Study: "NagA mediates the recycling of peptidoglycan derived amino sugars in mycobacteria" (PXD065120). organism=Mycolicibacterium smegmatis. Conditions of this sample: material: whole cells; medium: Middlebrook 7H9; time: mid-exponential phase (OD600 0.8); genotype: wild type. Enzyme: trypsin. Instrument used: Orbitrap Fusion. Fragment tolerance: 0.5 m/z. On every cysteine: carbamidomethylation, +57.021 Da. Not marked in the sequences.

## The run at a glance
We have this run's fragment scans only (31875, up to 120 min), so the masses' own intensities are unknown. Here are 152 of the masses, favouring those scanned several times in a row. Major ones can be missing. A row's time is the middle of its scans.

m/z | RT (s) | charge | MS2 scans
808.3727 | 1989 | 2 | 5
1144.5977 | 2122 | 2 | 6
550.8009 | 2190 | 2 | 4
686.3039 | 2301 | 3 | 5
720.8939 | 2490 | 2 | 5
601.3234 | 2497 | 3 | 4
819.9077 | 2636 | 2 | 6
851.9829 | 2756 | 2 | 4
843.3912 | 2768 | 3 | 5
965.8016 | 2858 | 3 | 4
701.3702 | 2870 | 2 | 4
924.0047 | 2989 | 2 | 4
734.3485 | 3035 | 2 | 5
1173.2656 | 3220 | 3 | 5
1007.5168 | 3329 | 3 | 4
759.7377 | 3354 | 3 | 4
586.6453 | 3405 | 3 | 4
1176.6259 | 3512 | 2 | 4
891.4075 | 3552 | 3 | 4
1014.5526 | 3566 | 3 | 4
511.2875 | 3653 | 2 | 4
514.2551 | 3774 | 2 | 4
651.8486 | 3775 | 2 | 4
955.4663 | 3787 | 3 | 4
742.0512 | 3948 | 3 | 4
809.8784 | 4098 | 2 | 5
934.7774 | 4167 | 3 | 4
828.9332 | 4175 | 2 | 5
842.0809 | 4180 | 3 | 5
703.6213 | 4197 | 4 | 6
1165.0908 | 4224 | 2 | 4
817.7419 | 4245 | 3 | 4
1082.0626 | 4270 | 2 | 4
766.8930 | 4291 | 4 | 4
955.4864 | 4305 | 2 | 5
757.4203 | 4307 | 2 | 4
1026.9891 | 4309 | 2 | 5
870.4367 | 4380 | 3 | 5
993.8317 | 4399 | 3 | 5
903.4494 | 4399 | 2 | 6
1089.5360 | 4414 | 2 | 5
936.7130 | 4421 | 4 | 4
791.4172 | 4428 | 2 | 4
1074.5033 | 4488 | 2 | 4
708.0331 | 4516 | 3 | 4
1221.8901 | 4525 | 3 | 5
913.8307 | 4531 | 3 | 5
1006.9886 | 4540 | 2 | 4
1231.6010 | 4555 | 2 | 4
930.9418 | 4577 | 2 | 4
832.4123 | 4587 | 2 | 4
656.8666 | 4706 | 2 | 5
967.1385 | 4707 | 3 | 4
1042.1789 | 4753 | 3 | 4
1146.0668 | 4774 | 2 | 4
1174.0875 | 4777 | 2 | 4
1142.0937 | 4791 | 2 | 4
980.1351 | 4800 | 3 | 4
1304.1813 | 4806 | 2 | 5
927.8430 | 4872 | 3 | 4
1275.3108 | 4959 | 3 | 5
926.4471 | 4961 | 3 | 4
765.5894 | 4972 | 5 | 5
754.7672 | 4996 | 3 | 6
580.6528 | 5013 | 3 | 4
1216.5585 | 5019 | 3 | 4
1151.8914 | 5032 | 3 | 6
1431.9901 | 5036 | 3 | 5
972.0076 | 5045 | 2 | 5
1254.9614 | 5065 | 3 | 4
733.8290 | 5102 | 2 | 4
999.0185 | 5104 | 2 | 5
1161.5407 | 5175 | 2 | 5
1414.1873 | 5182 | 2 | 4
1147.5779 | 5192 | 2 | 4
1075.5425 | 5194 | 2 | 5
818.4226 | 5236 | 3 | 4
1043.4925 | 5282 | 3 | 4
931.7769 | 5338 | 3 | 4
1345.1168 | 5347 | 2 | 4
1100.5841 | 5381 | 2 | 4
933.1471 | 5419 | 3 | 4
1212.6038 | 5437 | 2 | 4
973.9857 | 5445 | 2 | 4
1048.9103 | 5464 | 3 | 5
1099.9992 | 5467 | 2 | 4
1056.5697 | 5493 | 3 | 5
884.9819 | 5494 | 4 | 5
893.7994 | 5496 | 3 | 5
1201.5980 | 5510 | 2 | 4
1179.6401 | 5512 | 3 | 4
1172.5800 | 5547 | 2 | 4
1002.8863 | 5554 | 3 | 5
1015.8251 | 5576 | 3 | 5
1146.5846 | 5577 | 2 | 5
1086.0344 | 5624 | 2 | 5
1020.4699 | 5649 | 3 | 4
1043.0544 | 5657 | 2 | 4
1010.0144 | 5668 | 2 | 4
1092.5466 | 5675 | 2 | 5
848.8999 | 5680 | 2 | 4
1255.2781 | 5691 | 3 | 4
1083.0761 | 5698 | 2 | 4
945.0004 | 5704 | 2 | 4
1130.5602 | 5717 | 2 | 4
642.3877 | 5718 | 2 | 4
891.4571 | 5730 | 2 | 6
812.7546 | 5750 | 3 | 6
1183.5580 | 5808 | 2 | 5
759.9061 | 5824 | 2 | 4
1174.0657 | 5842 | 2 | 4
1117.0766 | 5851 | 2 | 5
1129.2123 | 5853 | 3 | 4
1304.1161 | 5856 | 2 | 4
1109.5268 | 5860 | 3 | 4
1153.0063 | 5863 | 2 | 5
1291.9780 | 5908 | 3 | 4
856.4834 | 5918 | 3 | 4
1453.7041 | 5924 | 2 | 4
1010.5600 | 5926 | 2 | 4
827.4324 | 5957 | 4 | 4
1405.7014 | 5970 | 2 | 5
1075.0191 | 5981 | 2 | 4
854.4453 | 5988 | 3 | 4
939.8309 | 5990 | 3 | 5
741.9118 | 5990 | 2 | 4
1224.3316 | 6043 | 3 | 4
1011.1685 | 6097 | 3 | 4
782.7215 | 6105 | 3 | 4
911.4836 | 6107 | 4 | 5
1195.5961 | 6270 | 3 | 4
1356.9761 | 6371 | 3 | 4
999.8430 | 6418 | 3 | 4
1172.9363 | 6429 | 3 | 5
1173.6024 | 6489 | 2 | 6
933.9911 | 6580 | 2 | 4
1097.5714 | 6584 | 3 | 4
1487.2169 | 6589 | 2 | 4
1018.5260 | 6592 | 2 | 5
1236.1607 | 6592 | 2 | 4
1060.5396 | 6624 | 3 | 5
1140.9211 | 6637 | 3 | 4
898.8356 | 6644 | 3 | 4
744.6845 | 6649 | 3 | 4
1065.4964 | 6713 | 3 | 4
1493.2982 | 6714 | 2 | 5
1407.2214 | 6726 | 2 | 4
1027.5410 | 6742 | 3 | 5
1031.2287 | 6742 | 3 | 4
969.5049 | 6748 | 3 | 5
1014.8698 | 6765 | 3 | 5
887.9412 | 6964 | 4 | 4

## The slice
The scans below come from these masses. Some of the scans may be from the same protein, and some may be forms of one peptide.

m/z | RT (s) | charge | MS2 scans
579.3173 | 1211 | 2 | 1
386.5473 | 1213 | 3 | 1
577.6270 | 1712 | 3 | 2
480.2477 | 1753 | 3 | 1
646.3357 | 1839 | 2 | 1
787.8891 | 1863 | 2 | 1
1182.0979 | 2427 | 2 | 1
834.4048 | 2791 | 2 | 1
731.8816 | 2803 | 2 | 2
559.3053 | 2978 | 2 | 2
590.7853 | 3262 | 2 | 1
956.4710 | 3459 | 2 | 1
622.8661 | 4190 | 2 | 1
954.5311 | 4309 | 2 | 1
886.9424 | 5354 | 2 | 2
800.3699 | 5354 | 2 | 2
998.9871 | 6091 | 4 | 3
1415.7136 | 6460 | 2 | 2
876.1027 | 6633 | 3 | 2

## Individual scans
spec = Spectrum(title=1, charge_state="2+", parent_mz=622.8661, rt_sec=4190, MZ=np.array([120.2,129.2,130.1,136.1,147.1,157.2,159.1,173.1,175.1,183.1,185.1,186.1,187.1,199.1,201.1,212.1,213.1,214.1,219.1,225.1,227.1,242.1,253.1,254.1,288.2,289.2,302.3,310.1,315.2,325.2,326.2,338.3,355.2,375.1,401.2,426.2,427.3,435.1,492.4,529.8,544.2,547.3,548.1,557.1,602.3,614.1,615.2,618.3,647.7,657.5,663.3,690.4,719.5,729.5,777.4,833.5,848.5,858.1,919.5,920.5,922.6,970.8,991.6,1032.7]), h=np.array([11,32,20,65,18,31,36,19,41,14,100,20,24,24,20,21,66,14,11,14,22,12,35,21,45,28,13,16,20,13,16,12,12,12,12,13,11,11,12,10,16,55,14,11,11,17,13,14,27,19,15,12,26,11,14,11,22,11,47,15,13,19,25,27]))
Candidates:
* VLLAETAPFGVK - 99%
Fragment ions: 120.2 (imm. F) | 129.2 (y1-H2O) | 147.1 (y1) | 185.1 (a2) | 213.1 (b2) | 326.2 (b3) | 547.3 (y5) | 548.1 (y5 M+1) | 614.1 (precursor-H2O++) | 618.3 (y6) | 719.5 (y7) | 777.4 (b8-H2O) | 848.5 (y8) | 919.5 (y9) | 920.5 (y9 M+1) | 1032.7 (y10)

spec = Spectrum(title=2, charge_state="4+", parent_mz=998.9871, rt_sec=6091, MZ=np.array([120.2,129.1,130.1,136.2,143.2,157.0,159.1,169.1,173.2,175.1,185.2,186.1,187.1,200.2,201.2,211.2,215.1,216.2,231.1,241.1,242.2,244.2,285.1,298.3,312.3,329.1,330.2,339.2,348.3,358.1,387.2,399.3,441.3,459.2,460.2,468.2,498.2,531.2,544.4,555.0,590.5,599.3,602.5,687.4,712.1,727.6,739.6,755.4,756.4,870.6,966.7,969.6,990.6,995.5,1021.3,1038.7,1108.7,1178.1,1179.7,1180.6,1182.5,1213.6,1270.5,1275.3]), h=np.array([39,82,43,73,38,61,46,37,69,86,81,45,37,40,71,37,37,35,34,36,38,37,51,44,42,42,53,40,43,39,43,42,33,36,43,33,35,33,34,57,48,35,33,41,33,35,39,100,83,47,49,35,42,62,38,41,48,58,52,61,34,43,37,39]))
Candidates:
* VLVLDTDYKKYLLFCMENSAEPEQSLACQCLVR - 50%
* none of these - 50%
Fragment ions: 120.2 (imm. F) | 136.2 (imm. Y) | 175.1 (y1) | 185.2 (a2) | 312.3 (b3) | 387.2 (y3)

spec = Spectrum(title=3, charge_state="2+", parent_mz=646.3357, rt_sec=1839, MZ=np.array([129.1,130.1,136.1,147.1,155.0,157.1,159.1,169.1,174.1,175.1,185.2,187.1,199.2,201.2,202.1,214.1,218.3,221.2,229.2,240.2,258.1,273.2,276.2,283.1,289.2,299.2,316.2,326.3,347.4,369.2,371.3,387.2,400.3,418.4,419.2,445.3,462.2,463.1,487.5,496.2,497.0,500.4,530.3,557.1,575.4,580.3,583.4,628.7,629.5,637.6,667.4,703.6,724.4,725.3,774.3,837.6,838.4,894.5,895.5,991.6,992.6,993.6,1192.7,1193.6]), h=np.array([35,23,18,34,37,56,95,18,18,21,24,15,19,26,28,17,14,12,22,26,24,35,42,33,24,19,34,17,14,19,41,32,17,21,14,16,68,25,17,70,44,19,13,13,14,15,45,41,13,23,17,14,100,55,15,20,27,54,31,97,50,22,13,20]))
Candidates:
* VGGSPGIGSYQAAK - 99%
Fragment ions: 129.1 (a2) | 136.1 (imm. Y) | 147.1 (y1) | 157.1 (b2) | 201.2 (y2-NH3) | 214.1 (b3) | 218.3 (y2) | 273.2 (a4) | 283.1 (b4-H2O) | 289.2 (y3) | 400.3 (y4-NH3) | 487.5 (y10-H2O++) | 496.2 (y10++) | 580.3 (y5) | 637.6 (precursor-H2O++) | 667.4 (y6) | 724.4 (y7) | 725.3 (y7 M+1) | 837.6 (y8) | 894.5 (y9) | 895.5 (y9 M+1) | 991.6 (y10) | 992.6 (y10 M+1) | 1192.7 (y13)

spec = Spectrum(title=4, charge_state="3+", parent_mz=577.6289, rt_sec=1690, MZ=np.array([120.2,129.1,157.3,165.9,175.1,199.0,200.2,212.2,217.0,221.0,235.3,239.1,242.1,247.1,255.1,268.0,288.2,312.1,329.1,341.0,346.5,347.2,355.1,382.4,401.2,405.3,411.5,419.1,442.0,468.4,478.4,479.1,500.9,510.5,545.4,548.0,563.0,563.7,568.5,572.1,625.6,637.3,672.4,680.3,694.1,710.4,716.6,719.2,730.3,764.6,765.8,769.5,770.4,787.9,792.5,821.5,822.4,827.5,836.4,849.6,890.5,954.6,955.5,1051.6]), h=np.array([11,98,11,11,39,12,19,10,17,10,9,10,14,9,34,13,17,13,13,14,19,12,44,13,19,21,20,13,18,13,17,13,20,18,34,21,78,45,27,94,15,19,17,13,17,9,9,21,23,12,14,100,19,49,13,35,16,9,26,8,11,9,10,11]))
Candidates:
* RHTREETPFFTGPR - 99%
Fragment ions: 120.2 (imm. F) | 129.1 (a1) | 175.1 (y1) | 329.1 (y3) | 341.0 (b5++) | 405.3 (b6++) | 411.5 (y7++) | 680.3 (b5) | 719.2 (y12++) | 730.3 (b12++) | 787.9 (y13++) | 821.5 (y7) | 822.4 (y7 M+1) | 1051.6 (y9)

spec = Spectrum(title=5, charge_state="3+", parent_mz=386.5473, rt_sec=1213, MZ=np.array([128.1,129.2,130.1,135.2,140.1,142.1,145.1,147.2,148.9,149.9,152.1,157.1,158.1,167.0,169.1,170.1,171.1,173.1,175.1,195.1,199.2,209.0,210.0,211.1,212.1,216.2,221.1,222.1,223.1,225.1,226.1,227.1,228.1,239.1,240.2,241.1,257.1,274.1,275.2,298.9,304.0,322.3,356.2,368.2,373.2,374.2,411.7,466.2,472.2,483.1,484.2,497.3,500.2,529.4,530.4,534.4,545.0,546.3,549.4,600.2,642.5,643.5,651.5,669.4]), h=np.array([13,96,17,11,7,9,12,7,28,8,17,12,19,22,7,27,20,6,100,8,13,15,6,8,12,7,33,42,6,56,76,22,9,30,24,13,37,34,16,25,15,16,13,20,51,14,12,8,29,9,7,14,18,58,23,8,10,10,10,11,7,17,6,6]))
Candidates:
* QQEDKGVVVR - 99%
Fragment ions: 157.1 (y1-H2O) | 158.1 (y1-NH3) | 175.1 (y1) | 239.1 (b2-H2O) | 257.1 (b2) | 274.1 (y2) | 356.2 (y3-NH3) | 368.2 (b3-H2O) | 373.2 (y3) | 374.2 (y3 M+1) | 472.2 (y4) | 529.4 (y5) | 530.4 (y5 M+1)

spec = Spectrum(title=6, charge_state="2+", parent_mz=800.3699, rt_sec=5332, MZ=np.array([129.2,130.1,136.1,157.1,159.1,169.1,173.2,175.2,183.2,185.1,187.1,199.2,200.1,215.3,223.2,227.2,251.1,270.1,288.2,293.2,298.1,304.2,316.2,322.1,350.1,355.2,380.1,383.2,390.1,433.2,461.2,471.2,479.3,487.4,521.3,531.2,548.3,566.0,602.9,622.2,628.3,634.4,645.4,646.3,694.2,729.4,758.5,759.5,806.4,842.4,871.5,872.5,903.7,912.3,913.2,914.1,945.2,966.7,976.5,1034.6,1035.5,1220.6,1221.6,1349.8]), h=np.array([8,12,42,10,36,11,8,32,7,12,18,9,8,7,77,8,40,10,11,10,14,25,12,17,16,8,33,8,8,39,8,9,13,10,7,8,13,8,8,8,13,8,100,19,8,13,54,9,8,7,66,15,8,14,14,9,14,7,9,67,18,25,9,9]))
Candidates:
* SYEWYLLPDEER - 99%
Fragment ions: 136.1 (imm. Y) | 157.1 (y1-H2O) | 159.1 (imm. W) | 175.2 (y1) | 223.2 (a2) | 251.1 (b2) | 304.2 (y2) | 380.1 (b3) | 433.2 (y3) | 531.2 (y4-NH3) | 548.3 (y4 or b4-H2O) | 628.3 (y5-NH3) | 645.4 (y5) | 646.3 (y5 M+1) | 729.4 (b5) | 758.5 (y6) | 759.5 (y6 M+1) | 842.4 (b6) | 871.5 (y7) | 872.5 (y7 M+1) | 1034.6 (y8) | 1035.5 (y8 M+1) | 1220.6 (y9) | 1221.6 (y9 M+1) | 1349.8 (y10)

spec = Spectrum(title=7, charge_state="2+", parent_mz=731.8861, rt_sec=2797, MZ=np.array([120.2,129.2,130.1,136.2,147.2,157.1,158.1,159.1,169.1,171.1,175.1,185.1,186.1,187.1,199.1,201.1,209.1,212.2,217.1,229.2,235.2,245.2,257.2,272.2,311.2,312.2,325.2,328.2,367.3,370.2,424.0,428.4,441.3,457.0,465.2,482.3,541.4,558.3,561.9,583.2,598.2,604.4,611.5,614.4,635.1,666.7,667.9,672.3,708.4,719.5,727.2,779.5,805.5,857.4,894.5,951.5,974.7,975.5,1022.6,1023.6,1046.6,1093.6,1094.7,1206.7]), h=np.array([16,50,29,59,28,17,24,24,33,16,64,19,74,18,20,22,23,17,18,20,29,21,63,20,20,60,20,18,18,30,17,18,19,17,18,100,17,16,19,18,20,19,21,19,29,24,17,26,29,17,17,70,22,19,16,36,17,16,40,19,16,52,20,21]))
Candidates:
* NAALAAGDAPEPPLR - 99%
Fragment ions: 157.1 (y1-H2O) | 158.1 (a2 or y1-NH3) | 169.1 (b2-NH3) | 175.1 (y1) | 186.1 (b2) | 229.2 (a3) | 257.2 (b3) | 367.3 (y3-H2O) | 370.2 (b4) | 441.3 (b5) | 482.3 (y4) | 541.4 (a7) | 611.5 (y5) | 708.4 (y6) | 779.5 (y7) | 894.5 (y8) | 951.5 (y9) | 1022.6 (y10) | 1023.6 (y10 M+1) | 1093.6 (y11) | 1094.7 (y11 M+1) | 1206.7 (y12)

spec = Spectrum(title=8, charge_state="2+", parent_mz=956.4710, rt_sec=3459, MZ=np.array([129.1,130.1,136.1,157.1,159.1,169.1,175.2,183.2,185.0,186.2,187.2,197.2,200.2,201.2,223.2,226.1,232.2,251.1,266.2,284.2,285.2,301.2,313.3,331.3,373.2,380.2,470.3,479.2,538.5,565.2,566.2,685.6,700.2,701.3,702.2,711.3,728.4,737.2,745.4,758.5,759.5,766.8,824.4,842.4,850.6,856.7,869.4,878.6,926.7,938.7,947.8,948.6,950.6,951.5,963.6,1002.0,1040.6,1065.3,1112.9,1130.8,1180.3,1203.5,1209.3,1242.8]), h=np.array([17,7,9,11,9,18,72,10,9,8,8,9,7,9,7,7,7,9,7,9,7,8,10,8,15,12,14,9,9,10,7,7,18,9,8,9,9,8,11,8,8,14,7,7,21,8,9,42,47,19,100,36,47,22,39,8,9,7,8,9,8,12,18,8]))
Against scan 6, this peptide measures about 312.20 Da heavier. Recurring here: that scan's b2, b3 and y1. Moved by the same mass: that scan's y3 to 745.4 (y5 here).
Candidates:
* SYEWYLLPDEERRR - 99%
Fragment ions: 136.1 (imm. Y) | 157.1 (y1-H2O) | 159.1 (imm. W) | 175.2 (y1) | 223.2 (a2) | 251.1 (b2) | 313.3 (y2-H2O) | 331.3 (y2) | 380.2 (b3) | 470.3 (y3-NH3 or y7-H2O++) | 479.2 (y7++) | 711.3 (b5-H2O) | 728.4 (y5-NH3) | 745.4 (y5) | 766.8 (y11++) | 824.4 (b6-H2O) | 947.8 (precursor-H2O++)

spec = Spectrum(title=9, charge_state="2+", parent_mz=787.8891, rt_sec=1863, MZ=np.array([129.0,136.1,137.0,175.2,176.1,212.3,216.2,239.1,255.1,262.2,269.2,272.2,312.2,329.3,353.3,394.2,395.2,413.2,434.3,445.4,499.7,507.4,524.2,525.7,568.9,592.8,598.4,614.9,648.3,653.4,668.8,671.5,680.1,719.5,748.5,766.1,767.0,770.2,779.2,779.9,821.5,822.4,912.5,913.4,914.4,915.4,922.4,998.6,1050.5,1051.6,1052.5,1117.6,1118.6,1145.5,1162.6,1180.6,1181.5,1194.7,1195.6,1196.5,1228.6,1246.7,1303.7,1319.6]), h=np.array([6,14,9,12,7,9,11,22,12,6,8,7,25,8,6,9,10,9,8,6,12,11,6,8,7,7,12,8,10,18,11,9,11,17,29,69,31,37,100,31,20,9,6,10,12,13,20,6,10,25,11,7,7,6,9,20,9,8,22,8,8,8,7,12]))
Compared with scan 4, this peptide measures about 156.10 Da lighter. Recurring here: scan 4's y1, y3, y7, y9 and y12++. Shifted by that mass: scan 4's b5 to 524.2 (b4 here).
Candidates:
* HTREETPFFTGPR - 99%
Fragment ions: 175.2 (y1) | 239.1 (b2) | 255.1 (y2-NH3) | 272.2 (y2) | 312.2 (y3-NH3) | 329.3 (y3) | 395.2 (b3) | 413.2 (y4-NH3) | 499.7 (b8++) | 507.4 (b4-NH3) | 524.2 (b4) | 653.4 (b5) | 668.8 (y11++) | 719.5 (y12++) | 779.2 (precursor-H2O++) | 821.5 (y7) | 822.4 (y7 M+1) | 922.4 (y8) | 998.6 (b8) | 1051.6 (y9) | 1052.5 (y9 M+1) | 1117.6 (a9) | 1145.5 (b9) | 1162.6 (y10-H2O) | 1180.6 (y10) | 1181.5 (y10 M+1) | 1228.6 (b10-H2O) | 1246.7 (b10) | 1303.7 (b11) | 1319.6 (y11-NH3)

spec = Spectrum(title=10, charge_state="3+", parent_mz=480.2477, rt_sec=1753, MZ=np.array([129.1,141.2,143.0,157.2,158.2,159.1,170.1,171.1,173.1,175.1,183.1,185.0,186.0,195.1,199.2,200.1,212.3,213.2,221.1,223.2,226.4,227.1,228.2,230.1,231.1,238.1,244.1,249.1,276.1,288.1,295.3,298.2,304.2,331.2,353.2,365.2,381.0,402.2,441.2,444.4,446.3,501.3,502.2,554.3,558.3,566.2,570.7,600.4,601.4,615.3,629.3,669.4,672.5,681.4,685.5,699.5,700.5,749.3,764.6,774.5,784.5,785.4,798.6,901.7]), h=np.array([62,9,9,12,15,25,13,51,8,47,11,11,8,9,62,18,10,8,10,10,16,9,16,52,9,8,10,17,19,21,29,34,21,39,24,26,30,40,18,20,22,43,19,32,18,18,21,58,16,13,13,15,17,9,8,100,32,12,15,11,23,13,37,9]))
Candidates:
* VVTQNIDDLHER - 99%
Fragment ions: 158.2 (y1-NH3) | 171.1 (a2) | 175.1 (y1) | 199.2 (b2) | 221.1 (y3++) | 304.2 (y2) | 441.2 (y3) | 554.3 (y4) | 669.4 (y5) | 784.5 (y6) | 785.4 (y6 M+1)

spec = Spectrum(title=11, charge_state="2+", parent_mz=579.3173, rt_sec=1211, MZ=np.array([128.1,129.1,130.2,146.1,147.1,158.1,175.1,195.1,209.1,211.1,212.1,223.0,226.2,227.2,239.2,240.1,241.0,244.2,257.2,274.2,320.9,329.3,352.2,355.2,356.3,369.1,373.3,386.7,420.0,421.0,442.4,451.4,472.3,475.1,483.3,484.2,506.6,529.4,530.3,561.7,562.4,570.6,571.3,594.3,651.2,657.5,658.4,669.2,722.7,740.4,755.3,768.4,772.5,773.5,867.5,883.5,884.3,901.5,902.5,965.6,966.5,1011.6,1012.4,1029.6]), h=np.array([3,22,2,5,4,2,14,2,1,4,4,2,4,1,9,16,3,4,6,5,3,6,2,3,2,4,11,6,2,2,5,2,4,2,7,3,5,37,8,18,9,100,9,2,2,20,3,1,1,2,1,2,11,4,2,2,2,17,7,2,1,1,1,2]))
The same neutral mass as scan 5, in a different charge state and at about the same time. Shared peaks include that scan's y1, y2, y3, y4 and y5.
Candidates:
* QQEDKGVVVR - 99%
Fragment ions: 175.1 (y1) | 239.2 (b2-H2O) | 240.1 (b2-NH3) | 274.2 (y2) | 329.3 (y6++) | 355.2 (y3-H2O) | 369.1 (b3-NH3) | 373.3 (y3) | 386.7 (y7++) | 451.4 (y8++) | 472.3 (y4) | 483.3 (b4-H2O) | 529.4 (y5) | 530.3 (y5 M+1) | 570.6 (precursor-H2O++) | 657.5 (y6) | 768.4 (b7-NH3) | 772.5 (y7) | 773.5 (y7 M+1) | 883.5 (y8-H2O) | 901.5 (y8) | 902.5 (y8 M+1) | 965.6 (b9-H2O) | 1029.6 (y9)

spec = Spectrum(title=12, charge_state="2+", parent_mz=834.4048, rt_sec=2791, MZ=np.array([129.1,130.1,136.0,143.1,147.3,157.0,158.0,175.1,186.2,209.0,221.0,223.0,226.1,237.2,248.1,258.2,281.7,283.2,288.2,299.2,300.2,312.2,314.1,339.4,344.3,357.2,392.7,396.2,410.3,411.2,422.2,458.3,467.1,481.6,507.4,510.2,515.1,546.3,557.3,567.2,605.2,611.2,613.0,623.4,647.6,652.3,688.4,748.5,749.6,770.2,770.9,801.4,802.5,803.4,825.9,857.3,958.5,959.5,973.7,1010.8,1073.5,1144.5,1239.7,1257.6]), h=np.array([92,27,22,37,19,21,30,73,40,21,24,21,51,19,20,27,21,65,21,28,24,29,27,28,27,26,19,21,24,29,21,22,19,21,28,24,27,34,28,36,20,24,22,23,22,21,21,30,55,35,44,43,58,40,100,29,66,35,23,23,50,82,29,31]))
Candidates:
* KPGQLADFAETYGDR - 99%
Fragment ions: 136.0 (imm. Y) | 158.0 (y1-NH3) | 175.1 (y1) | 226.1 (b2) | 283.2 (b3) | 411.2 (b4) | 507.4 (b5-NH3) | 510.2 (y4) | 611.2 (y5) | 958.5 (y8) | 959.5 (y8 M+1) | 1073.5 (y9) | 1144.5 (y10) | 1257.6 (y11)

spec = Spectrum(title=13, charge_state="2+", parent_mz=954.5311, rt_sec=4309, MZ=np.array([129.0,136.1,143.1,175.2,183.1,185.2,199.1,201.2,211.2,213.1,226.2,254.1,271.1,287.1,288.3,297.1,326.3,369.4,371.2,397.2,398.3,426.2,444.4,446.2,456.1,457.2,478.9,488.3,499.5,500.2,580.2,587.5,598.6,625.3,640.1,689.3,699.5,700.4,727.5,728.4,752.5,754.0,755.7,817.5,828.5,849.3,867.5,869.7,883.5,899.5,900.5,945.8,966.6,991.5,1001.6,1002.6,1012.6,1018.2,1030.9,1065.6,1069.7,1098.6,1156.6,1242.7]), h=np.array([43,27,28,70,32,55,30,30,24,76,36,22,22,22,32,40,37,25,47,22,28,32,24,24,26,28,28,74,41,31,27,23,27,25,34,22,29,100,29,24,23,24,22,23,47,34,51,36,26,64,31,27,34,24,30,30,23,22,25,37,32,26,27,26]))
Candidates:
* VLIAGGPSGSGLAQPDTLVR - 99%
Fragment ions: 175.2 (y1) | 185.2 (a2) | 213.1 (b2) | 326.3 (b3) | 369.4 (a4 or y3-H2O) | 397.2 (b4) | 488.3 (y4) | 699.5 (y14++) | 700.4 (y6) | 752.5 (b9) | 828.5 (y7) | 899.5 (y8) | 900.5 (y8 M+1) | 945.8 (precursor-H2O++) | 991.5 (b12-H2O) | 1012.6 (y9) | 1069.7 (y10) | 1156.6 (y11)

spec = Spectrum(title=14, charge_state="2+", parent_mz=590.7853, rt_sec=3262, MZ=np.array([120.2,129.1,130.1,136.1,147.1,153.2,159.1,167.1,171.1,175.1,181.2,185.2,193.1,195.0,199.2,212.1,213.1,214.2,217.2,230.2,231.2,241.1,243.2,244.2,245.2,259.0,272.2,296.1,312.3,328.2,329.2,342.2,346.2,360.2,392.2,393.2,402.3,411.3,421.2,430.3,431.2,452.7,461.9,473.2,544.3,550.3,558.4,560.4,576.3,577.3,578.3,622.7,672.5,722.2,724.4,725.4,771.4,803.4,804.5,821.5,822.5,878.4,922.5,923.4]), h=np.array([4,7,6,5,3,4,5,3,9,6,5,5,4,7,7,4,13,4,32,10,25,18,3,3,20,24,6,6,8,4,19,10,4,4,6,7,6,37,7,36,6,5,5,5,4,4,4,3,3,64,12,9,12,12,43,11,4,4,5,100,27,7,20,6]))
Compared with scan 9, the neutral mass is about 394.21 Da lighter. Shared peaks include that scan's y1, y2, y3, y7 and y8. Moved by the same mass: scan 9's b5 to 259.0 (b2 here).
Candidates:
* EETPFFTGPR - 99%
Fragment ions: 120.2 (imm. F) | 175.1 (y1) | 231.2 (a2) | 241.1 (b2-H2O) | 259.0 (b2) | 272.2 (y2) | 312.3 (y3-NH3) | 329.2 (y3) | 342.2 (b3-H2O) | 360.2 (b3) | 411.3 (y7++) | 430.3 (y4) | 431.2 (y4 M+1) | 560.4 (y5-NH3) | 576.3 (a5) | 577.3 (y5) | 578.3 (y5 M+1) | 724.4 (y6) | 725.4 (y6 M+1) | 803.4 (y7-H2O) | 804.5 (y7-NH3) | 821.5 (y7) | 822.5 (y7 M+1) | 922.5 (y8) | 923.4 (y8 M+1)

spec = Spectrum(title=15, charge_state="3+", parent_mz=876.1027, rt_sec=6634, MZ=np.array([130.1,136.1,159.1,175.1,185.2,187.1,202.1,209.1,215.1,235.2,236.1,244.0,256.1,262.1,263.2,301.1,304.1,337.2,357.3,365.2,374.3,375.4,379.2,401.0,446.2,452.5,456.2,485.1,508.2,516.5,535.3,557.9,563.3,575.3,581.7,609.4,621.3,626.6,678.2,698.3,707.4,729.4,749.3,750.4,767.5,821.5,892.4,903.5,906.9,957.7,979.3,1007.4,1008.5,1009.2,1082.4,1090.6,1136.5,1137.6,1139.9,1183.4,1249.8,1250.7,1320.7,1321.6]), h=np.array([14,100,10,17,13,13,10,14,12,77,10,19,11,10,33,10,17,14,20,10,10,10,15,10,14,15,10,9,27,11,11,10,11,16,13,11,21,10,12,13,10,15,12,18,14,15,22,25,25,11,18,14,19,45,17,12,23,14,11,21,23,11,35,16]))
Candidates:
* VYSNFGFGLLAHAIEDAAEIEFGR - 99%
Fragment ions: 136.1 (imm. Y) | 175.1 (y1) | 215.1 (y2-NH3) | 235.2 (a2) | 263.2 (b2) | 379.2 (y3) | 446.2 (b4-H2O) | 508.2 (y4) | 621.3 (y5) | 729.4 (y13++) | 750.4 (y6) | 821.5 (y15++ or y7) | 892.4 (y8) | 903.5 (b17++) | 1007.4 (y9) | 1008.5 (y19++) | 1136.5 (y10) | 1137.6 (y10 M+1) | 1320.7 (y12) | 1321.6 (y12 M+1)

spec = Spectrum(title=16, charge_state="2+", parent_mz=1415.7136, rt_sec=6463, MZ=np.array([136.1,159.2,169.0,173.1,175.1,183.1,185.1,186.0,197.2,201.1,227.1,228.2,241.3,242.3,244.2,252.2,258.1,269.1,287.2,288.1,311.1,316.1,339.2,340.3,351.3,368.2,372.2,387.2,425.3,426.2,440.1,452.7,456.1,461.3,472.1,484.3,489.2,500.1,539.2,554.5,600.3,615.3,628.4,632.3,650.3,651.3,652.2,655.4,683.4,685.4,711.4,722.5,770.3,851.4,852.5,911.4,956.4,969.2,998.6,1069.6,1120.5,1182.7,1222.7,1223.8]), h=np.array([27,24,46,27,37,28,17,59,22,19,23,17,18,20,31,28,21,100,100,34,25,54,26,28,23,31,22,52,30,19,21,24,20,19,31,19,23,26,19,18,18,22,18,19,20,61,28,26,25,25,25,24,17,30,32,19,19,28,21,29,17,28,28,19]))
Candidates:
* ANTVPAFALGDYEWILAFEAPELHR - 99%
Fragment ions: 136.1 (imm. Y) | 159.2 (imm. W) | 169.0 (b2-NH3) | 175.1 (y1) | 186.0 (b2) | 269.1 (b3-H2O) | 287.2 (b3) | 368.2 (b4-H2O) | 425.3 (y3) | 554.5 (y4 or b6) | 651.3 (y5) | 652.2 (y5 M+1) | 683.4 (b7-H2O) | 722.5 (y6) | 851.4 (y7) | 998.6 (y8) | 1069.6 (y9) | 1182.7 (y10)

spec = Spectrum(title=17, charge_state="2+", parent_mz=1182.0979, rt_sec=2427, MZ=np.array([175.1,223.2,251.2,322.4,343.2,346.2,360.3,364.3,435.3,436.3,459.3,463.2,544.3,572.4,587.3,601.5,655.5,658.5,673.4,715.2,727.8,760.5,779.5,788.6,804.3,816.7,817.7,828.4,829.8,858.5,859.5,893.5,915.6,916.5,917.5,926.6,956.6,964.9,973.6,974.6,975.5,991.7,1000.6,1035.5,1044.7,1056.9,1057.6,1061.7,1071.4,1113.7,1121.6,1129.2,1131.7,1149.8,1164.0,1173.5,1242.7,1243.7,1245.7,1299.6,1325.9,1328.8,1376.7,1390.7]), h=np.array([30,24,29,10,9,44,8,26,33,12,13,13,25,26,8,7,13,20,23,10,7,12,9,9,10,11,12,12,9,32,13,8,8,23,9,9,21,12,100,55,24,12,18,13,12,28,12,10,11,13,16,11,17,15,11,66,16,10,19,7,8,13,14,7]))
Candidates:
* HLLAHTSGVAMNSADTVAQVGQR - 99%
Fragment ions: 175.1 (y1) | 223.2 (a2) | 251.2 (b2) | 343.2 (y3-NH3) | 346.2 (b3-H2O) | 360.3 (y3) | 364.3 (b3) | 435.3 (b4) | 436.3 (b4 M+1) | 459.3 (y4) | 544.3 (a5) | 572.4 (b5) | 587.3 (y5) | 655.5 (b6-H2O) | 658.5 (y6) | 673.4 (b6) | 760.5 (b7) | 858.5 (y8) | 859.5 (y8 M+1) | 916.5 (b9) | 917.5 (b9 M+1) | 973.6 (y9) | 974.6 (y9 M+1) | 1000.6 (y20++) | 1044.7 (y10) | 1113.7 (y22++ or y11-H2O) | 1131.7 (y11) | 1173.5 (precursor-H2O++) | 1245.7 (y12) | 1376.7 (y13) | 1390.7 (b14)

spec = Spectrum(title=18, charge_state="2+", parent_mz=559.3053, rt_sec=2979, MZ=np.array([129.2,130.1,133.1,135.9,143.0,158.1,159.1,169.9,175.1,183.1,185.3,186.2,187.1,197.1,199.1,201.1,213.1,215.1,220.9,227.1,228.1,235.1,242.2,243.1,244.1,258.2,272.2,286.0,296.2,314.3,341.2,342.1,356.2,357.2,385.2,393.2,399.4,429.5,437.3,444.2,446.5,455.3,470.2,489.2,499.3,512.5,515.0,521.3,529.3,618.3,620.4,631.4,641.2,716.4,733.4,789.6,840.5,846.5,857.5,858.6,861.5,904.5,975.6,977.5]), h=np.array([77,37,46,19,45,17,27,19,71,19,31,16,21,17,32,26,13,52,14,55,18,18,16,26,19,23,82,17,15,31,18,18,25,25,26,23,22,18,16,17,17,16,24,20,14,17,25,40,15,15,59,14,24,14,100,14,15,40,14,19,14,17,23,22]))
Candidates:
* AAEILVQMSR - 99%
Fragment ions: 143.0 (b2) | 158.1 (y1-NH3) | 175.1 (y1) | 272.2 (b3) | 385.2 (b4) | 393.2 (y3) | 521.3 (y4) | 620.4 (y5) | 716.4 (y6-NH3) | 733.4 (y6) | 846.5 (y7) | 975.6 (y8)

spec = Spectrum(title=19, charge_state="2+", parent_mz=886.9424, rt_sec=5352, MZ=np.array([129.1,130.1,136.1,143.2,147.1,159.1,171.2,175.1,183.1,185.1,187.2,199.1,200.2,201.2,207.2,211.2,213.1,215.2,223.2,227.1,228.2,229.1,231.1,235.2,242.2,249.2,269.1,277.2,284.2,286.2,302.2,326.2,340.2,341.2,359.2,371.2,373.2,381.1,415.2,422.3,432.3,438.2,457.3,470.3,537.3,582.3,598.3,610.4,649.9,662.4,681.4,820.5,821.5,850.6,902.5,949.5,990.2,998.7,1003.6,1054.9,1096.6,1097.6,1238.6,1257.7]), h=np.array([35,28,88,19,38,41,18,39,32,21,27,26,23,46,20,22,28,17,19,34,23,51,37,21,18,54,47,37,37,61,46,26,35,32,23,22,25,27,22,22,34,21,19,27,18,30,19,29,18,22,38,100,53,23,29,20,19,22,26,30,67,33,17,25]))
Candidates:
* YLTEAVFEPLGMSTSK - 99%
Fragment ions: 129.1 (y1-H2O) | 147.1 (y1) | 249.2 (a2) | 277.2 (b2) | 422.3 (y4) | 598.3 (y11++) | 610.4 (y6) | 820.5 (y8) | 821.5 (y8 M+1) | 949.5 (y9) | 1096.6 (y10) | 1097.6 (y10 M+1)

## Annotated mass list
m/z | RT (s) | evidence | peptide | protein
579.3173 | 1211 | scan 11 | QQEDKGVVVR | chdC
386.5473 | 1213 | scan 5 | QQEDKGVVVR | chdC
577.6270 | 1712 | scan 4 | RHTREETPFFTGPR | chdC
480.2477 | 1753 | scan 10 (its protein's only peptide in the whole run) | VVTQNIDDLHER | sir2 (rests on one peptide)
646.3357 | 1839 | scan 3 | VGGSPGIGSYQAAK | Short-chain dehydrogenase/reductase SDR (I7GAX5)
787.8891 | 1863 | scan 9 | HTREETPFFTGPR | chdC
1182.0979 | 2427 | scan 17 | HLLAHTSGVAMNSADTVAQVGQR | Beta-lactamase (I7FPQ1)
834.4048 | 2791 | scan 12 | KPGQLADFAETYGDR | Short-chain dehydrogenase/reductase SDR (I7GAX5)
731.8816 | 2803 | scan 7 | NAALAAGDAPEPPLR | mshA
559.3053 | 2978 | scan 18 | AAEILVQMSR | Short-chain dehydrogenase/reductase SDR (I7GAX5)
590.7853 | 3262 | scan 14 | EETPFFTGPR | chdC
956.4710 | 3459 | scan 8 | SYEWYLLPDEERRR | chdC
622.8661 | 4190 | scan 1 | VLLAETAPFGVK | Short-chain dehydrogenase/reductase SDR (I7GAX5)
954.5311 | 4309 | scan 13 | VLIAGGPSGSGLAQPDTLVR | mshA
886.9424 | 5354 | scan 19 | YLTEAVFEPLGMSTSK | Beta-lactamase (I7FPQ1)
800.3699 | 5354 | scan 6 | SYEWYLLPDEER | chdC
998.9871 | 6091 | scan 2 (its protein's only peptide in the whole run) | VLVLDTDYKKYLLFCMENSAEPEQSLACQCLVR (only a guess) | LGB of Bos taurus, a contaminant, if the peptide is right (rests on one peptide)
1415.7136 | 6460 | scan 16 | ANTVPAFALGDYEWILAFEAPELHR | chdC
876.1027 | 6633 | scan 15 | VYSNFGFGLLAHAIEDAAEIEFGR | Beta-lactamase (I7FPQ1)

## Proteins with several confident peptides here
- Scans 1, 3, 12 and 18: 4 peptides of Short-chain dehydrogenase/reductase SDR (MSMEI_3216, I7GAX5). These scans cover residues 38-52, 143-156, 165-176 and 227-236 of its 294 residues.
- Scans 4, 5, 6, 8, 9, 11, 14 and 16: 7 peptides of Coproheme decarboxylase (chdC, A0QW25). These scans cover residues 45-54, 138-151, 168-192 and 207-220 of its 231 residues.
- Scans 7 and 13: 2 peptides of D-inositol 3-phosphate glycosyltransferase (mshA, A0QQZ8). These scans cover residues 151-165 and 261-280 of its 434 residues.
- Scans 15, 17 and 19: 3 peptides of Beta-lactamase (MSMEI_4237, I7FPQ1). These scans cover residues 77-99 and 101-140 of its 277 residues.